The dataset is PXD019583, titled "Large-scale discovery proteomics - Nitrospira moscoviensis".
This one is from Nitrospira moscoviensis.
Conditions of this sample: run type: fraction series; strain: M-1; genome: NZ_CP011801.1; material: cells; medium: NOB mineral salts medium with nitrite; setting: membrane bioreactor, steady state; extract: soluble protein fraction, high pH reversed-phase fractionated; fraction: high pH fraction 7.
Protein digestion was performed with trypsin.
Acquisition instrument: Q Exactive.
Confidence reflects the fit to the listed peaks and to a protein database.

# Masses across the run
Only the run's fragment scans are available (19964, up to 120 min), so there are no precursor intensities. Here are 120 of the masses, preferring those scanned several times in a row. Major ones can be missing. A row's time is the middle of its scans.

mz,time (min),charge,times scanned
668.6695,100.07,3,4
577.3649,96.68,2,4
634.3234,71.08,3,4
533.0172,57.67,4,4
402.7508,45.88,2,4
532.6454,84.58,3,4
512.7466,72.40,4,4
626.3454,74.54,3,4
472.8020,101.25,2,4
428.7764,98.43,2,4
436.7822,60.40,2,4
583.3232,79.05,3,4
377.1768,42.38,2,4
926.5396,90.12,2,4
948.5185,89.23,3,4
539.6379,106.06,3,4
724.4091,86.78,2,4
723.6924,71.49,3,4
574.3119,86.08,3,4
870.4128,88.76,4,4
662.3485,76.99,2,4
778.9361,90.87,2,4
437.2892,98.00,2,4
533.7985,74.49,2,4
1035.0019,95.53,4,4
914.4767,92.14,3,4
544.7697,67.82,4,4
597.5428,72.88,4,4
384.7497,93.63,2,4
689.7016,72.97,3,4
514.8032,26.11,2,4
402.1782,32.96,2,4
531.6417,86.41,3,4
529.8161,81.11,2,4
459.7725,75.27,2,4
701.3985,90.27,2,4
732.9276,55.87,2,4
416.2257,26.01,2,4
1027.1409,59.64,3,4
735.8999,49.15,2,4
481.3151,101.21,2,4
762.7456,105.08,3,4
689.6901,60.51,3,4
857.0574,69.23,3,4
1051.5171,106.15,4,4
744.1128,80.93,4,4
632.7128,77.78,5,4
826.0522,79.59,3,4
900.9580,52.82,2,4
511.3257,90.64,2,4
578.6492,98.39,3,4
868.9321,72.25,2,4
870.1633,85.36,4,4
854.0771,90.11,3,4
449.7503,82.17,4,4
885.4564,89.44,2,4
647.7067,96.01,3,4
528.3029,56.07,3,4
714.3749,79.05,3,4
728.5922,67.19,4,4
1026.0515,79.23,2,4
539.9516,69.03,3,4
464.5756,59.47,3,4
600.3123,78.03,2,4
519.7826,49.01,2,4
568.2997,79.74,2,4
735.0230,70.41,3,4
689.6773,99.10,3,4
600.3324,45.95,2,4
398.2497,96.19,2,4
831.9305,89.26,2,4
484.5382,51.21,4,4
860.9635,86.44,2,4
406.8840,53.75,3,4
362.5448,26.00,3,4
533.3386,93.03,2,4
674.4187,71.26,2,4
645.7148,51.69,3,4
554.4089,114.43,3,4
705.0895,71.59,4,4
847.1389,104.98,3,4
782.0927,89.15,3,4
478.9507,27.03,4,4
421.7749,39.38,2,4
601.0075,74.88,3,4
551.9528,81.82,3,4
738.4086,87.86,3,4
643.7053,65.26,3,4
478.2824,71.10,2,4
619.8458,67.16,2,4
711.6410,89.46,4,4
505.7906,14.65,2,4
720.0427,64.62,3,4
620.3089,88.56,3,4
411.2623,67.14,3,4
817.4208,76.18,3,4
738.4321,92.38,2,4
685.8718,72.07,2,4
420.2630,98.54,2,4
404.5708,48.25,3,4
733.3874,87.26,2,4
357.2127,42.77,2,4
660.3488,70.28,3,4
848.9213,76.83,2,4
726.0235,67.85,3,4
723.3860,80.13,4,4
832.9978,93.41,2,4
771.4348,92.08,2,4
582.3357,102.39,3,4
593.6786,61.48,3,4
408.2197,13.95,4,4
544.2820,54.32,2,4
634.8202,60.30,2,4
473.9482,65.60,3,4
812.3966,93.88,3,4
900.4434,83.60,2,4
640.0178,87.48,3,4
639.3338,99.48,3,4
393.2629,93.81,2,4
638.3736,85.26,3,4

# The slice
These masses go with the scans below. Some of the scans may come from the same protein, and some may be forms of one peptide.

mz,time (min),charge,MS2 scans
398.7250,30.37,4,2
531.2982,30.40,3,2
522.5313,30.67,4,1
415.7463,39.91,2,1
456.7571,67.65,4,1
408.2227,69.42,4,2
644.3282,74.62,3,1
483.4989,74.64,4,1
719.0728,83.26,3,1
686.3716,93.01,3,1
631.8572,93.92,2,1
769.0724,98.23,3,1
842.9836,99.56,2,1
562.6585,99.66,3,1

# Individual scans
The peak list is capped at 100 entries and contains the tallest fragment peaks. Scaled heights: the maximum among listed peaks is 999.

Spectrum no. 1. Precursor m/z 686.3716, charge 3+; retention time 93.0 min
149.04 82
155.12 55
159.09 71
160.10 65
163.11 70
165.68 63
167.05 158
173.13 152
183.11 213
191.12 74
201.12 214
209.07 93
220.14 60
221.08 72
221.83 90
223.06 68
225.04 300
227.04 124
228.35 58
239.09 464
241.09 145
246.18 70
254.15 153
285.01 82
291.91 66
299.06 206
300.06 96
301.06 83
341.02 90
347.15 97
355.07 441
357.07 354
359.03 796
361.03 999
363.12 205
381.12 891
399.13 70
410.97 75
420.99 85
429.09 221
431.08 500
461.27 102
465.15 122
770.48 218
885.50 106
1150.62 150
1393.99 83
Peak annotations: a2 173.13 | b2-H2O 183.11 | b2 201.12 | y2 246.18 | b3-H2O 254.15 | y4 461.27 | y7 770.48 | y8 885.50 | y10 1150.62
Call: LSAFFDILHQDPVLSQVK
Estimated confidence: good
Alternative assignments: nothing close

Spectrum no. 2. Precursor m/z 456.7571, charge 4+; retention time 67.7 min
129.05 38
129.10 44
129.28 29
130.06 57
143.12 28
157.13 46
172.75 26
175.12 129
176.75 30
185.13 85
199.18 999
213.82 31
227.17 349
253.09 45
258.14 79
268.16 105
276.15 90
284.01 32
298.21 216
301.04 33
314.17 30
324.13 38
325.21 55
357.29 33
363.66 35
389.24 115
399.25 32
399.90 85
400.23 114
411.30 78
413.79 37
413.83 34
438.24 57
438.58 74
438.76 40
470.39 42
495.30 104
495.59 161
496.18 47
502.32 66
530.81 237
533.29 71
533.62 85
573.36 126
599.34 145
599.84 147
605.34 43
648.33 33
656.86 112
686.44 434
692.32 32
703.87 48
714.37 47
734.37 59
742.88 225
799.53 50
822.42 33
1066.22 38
Peak annotations: int. AL-CO 157.13 | y1 175.12 | int. AL 185.13 | a2 199.18 | b2 227.17 | int. DH 253.09 | y4++ 268.16 | int. DHA 324.13 | y10+++ 399.90 | y10+++ iso1 400.23 | y11+++ 438.24 | y11+++ iso1 438.58 | y7++ 438.76 | y8++ 495.30 | y13+++ 495.59 | y9++ 530.81 | y14+++ 533.29 | y14+++ iso1 533.62 | y10++ 599.34 | y10++ iso1 599.84 | y11++ 656.86 | y12++ 714.37 | y13-NH3++ 734.37 | y13++ 742.88
Call: ILLGDDHALVLEGFRR
Estimated confidence: firm
Alternative assignments: nothing close

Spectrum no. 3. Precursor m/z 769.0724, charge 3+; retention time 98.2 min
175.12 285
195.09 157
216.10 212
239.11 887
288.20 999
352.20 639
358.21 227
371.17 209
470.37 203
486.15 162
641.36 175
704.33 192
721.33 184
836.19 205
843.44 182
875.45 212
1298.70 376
Peak annotations: y1 175.12 | int. GH 195.09 | b2 239.11 | y2 288.20 | b3 352.20 | int. PAMA 371.17 | y7 843.44
Call: THLVSPAMAVAAAIEGHFVDIR
Estimated confidence: good
Alternative assignments: nothing close

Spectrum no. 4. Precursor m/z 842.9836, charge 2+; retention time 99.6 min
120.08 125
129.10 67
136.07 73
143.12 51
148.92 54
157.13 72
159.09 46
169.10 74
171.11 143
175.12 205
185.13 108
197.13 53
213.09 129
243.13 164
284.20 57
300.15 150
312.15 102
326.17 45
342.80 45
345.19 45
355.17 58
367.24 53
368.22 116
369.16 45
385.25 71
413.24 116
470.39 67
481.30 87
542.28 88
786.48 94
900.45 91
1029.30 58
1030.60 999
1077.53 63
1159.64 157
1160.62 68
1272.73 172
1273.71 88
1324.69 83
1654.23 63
Peak annotations: immonium F 120.08 | a2 143.12 | b2 171.11 | y1 175.12 | int. LE 243.13 | b3 284.20 | int. GLE 300.15 | b4 413.24 | y8 786.48 | y10 1030.60 | y11 1159.64 | y12 1272.73
Call: LGLELEPFGASAVLLR
Estimated confidence: good
Alternative assignments: nothing close

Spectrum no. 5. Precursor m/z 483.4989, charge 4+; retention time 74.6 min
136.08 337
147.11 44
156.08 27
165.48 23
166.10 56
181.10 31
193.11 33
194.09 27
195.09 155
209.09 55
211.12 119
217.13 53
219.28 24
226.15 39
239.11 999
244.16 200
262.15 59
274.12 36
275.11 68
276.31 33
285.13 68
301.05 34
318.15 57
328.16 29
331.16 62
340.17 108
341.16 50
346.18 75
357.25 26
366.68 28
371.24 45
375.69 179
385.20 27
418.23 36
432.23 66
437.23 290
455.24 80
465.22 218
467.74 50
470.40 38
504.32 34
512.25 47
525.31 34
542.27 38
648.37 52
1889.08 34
Peak annotations: immonium Y 136.08 | y1 147.11 | a2 211.12 | y2-H2O 226.15 | b2 239.11 | y2 244.16 | int. FH 285.13 | b6-H2O++ 331.16 | b6++ 340.17 | y3 357.25 | b7-H2O++ 366.68 | b7++ 375.69 | b8++ 432.23 | int. VFHA 455.24 | b9++ 467.74 | y4 504.32 | b5 542.27 | y6 648.37
Call: HTGVFHAIAEGYGSFLPK
Estimated confidence: firm
Alternative assignments: nothing close

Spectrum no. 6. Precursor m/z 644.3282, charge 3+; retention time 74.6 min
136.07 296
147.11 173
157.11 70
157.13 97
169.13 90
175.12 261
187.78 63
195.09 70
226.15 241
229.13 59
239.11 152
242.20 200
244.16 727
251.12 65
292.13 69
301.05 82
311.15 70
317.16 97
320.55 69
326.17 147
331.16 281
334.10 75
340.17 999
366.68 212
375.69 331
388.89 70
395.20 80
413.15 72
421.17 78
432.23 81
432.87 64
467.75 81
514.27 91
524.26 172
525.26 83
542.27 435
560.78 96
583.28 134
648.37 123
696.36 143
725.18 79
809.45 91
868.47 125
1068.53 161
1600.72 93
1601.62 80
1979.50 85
Same neutral mass as scan 5, in a different charge state and at about the same time. Shared peaks include scan 5's b5, b6++, b7++, b8++, b9++, y1, y2 and y6.
Peak annotations: immonium Y 136.07 | y1 147.11 | y2-H2O 226.15 | b2 239.11 | y2 244.16 | int. GSF 292.13 | b6-H2O++ 331.16 | b6++ 340.17 | b7-H2O++ 366.68 | b7++ 375.69 | b4 395.20 | b8++ 432.23 | b9++ 467.75 | a5 514.27 | b5-H2O 524.26 | b5 542.27 | b11++ 560.78 | y6 648.37 | y10 1068.53
Call: HTGVFHAIAEGYGSFLPK
Estimated confidence: firm
Alternative assignments: nothing close

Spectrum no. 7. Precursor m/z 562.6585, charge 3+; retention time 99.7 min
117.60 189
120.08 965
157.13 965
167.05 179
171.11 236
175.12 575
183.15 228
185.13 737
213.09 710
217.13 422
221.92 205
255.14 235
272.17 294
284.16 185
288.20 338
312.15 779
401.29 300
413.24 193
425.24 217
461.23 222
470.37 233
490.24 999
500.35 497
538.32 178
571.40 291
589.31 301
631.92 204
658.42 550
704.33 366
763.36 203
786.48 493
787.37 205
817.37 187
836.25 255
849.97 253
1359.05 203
Peak annotations: immonium F 120.08 | b2 171.11 | y1 175.12 | y2 288.20 | y3 401.29 | b4 413.24 | y4 500.35 | y5 571.40 | y6 658.42 | y8 786.48
Call: LGLELEPFGASAVLLR isolated at M+1
Estimated confidence: firm
Alternative assignments: nothing close

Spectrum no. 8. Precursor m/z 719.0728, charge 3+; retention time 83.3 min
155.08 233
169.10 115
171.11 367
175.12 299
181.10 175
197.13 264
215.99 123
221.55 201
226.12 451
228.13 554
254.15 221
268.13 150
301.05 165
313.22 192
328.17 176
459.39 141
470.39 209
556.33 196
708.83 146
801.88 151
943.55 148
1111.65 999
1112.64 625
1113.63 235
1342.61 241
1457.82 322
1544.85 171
Peak annotations: b2 171.11 | y1 175.12 | b3 228.13 | y10++ 556.33 | y8 943.55 | y10 1111.65
Call: AVGITAVSPTFPALELDVAKR
Estimated confidence: good
Alternative assignments: nothing close

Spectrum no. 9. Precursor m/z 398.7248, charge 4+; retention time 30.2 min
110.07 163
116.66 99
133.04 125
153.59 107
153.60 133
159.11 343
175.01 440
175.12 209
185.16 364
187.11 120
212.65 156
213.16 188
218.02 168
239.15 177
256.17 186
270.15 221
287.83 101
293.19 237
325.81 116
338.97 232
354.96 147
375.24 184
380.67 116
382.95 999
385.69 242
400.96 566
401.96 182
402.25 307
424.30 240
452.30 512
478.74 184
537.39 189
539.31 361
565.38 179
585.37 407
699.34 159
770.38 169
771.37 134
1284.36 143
Peak annotations: immonium H 110.07 | immonium C(cam) 133.04 | y1 175.12 | b2-NH3 239.15 | b2 256.17 | y5++ 270.15 | y7++ 385.69 | y4 402.25 | a4 424.30 | b4 452.30 | y9++ 478.74 | a5 537.39 | y5 539.31 | b5 565.38 | y6 699.34 | y7 770.38
Call: VRPVLASVAC[+57.0215]HGAVR
Estimated confidence: firm
Alternative assignments: nothing close

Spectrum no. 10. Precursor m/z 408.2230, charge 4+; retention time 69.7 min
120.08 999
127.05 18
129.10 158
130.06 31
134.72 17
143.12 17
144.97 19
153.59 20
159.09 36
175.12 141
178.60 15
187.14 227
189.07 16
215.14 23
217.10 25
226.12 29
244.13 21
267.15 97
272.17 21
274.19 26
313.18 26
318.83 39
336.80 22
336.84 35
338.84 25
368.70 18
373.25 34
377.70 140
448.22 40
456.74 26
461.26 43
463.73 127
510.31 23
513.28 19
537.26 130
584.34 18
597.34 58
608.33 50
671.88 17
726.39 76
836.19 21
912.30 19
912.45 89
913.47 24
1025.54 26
Peak annotations: immonium F 120.08 | immonium W 159.09 | y1 175.12 | a2 187.14 | b2 215.14 | int. DK 244.13 | y2 274.19 | y3 373.25 | y7-NH3++ 448.22 | y7++ 456.74 | y4 510.31 | y8++ 513.28 | y5 597.34 | y6 726.39 | y7 912.45 | y8 1025.54
Call: TLFDKIWESHVVR
Estimated confidence: firm
Alternative assignments: nothing close

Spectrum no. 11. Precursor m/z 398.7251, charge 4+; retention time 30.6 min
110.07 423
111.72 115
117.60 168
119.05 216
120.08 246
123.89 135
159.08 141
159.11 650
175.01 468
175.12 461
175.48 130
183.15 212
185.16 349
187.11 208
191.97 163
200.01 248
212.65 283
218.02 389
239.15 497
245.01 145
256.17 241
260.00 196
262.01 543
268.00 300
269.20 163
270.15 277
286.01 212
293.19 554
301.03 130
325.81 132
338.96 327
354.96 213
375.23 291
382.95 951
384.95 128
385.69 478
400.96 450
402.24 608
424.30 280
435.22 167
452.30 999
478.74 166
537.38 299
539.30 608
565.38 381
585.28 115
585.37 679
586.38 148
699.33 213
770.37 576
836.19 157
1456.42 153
Same precursor as scan 9 and at about the same time. Shared peaks include scan 9's y1, y4, y5, y5++, y6, y7, y7++ and y9++.
Peak annotations: immonium H 110.07 | b2-NH3++ 120.08 | y1 175.12 | b2-NH3 239.15 | b2 256.17 | y5++ 270.15 | y7++ 385.69 | y4 402.24 | a4 424.30 | y8++ 435.22 | b4 452.30 | y9++ 478.74 | a5 537.38 | y5 539.30 | b5 565.38 | y6 699.33 | y7 770.37
Call: VRPVLASVAC[+57.0215]HGAVR
Estimated confidence: firm
Alternative assignments: nothing close

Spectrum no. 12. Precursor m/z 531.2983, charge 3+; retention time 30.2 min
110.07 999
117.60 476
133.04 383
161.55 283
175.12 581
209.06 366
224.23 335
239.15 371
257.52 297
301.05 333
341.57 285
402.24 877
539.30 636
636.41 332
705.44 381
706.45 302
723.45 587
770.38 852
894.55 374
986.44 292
The same neutral mass as scan 11, at another charge and at about the same time. Shared peaks include scan 11's y1, y4, y5 and y7.
Peak annotations: immonium H 110.07 | immonium C(cam) 133.04 | y1 175.12 | b2-NH3 239.15 | y4 402.24 | y5 539.30 | b6 636.41 | b7-H2O 705.44 | b7 723.45 | y7 770.38
Call: VRPVLASVAC[+57.0215]HGAVR
Estimated confidence: good
Alternative assignments: nothing close

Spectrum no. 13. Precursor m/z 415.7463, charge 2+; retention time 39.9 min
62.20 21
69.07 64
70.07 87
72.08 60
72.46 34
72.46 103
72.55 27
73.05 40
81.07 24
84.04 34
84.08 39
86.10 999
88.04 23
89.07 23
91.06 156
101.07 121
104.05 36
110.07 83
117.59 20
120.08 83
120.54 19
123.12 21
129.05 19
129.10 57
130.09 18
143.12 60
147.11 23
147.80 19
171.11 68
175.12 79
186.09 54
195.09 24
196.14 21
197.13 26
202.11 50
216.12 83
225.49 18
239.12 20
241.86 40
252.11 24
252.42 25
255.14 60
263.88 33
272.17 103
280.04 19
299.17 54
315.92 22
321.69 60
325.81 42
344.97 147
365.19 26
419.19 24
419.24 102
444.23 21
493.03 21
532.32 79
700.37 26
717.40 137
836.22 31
Peak annotations: immonium P 70.07 | immonium Q-NH3 84.04 | immonium L/I 86.10 | immonium Q 101.07 | immonium F 120.08 | a2 143.12 | b2 171.11 | y1 175.12 | int. GQ 186.09 | y2-NH3 255.14 | y2 272.17 | b3 299.17 | y3 419.24 | y4 532.32 | y6 717.40
Call: IGQLFPR
Estimated confidence: firm
Alternative assignments: nothing close

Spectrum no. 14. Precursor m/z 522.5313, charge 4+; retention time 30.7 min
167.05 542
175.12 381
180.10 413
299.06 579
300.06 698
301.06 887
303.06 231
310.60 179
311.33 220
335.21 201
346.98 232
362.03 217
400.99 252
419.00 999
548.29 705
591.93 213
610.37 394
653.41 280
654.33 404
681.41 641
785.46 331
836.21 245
Peak annotations: y1 175.12 | y9++ 548.29 | b6 610.37 | a7 653.41 | y11++ 654.33 | b7 681.41
Call: RPAATLAVPDHNVPTTDRR
Estimated confidence: good
Alternative assignments: nothing close

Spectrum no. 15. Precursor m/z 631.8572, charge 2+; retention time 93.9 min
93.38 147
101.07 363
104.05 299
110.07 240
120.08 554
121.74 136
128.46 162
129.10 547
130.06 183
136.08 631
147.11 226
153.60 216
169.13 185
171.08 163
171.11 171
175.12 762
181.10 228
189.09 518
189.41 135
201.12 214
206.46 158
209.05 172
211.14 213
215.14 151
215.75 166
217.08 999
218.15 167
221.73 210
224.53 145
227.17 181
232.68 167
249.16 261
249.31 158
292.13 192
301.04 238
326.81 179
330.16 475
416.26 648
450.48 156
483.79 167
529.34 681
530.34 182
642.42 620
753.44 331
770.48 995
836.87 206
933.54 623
Peak annotations: immonium Q 101.07 | immonium Y 136.08 | int. LG 171.11 | y1 175.12 | a2 189.09 | b2 217.08 | int. LL 227.17 | int. YQ 292.13 | b3 330.16 | y4 416.26 | y5 529.34 | y6 642.42 | y7-NH3 753.44 | y7 770.48 | y8 933.54
Call: TDLYQLLGAIR
Estimated confidence: firm
Alternative assignments: nothing close

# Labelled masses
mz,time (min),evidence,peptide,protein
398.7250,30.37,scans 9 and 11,VRPVLASVAC[+57.0215]HGAVR,mutL
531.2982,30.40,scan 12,VRPVLASVAC[+57.0215]HGAVR,mutL
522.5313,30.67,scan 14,RPAATLAVPDHNVPTTDRR,leuC
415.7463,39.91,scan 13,IGQLFPR,mutL
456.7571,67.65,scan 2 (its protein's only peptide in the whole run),ILLGDDHALVLEGFRR,"Response regulator, LuxR family (A0A0K2GHK1) (rests on one peptide)"
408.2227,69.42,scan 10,TLFDKIWESHVVR,leuC
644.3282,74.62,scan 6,HTGVFHAIAEGYGSFLPK,mutL
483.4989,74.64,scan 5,HTGVFHAIAEGYGSFLPK,mutL
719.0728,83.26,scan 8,AVGITAVSPTFPALELDVAKR,Asparagine synthetase domain-containing protein (A0A0K2GHW5)
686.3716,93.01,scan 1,LSAFFDILHQDPVLSQVK,glgX
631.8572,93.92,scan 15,TDLYQLLGAIR,Asparagine synthetase domain-containing protein (A0A0K2GHW5)
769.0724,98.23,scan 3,THLVSPAMAVAAAIEGHFVDIR,leuC
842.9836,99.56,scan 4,LGLELEPFGASAVLLR,mutL
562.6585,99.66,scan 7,LGLELEPFGASAVLLR isolated at M+1,mutL

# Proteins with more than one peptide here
- Scans 3, 10 and 14: 3 peptides of 3-isopropylmalate dehydratase large subunit (leuC, A0A0K2GK01). These scans cover residues 5-17, 54-72 and 443-464 of its 467 residues.
- Scans 4, 5, 6, 7, 9, 11, 12 and 13: 4 peptides of DNA mismatch repair protein MutL (mutL, A0A0K2GGW3). These scans cover residues 214-220, 266-283, 479-494 and 529-543 of its 593 residues.
- Scans 8 and 15: 2 peptides of Asparagine synthetase domain-containing protein (NITMOv2_4178, A0A0K2GHW5). These scans cover residues 48-68 and 103-113 of its 269 residues.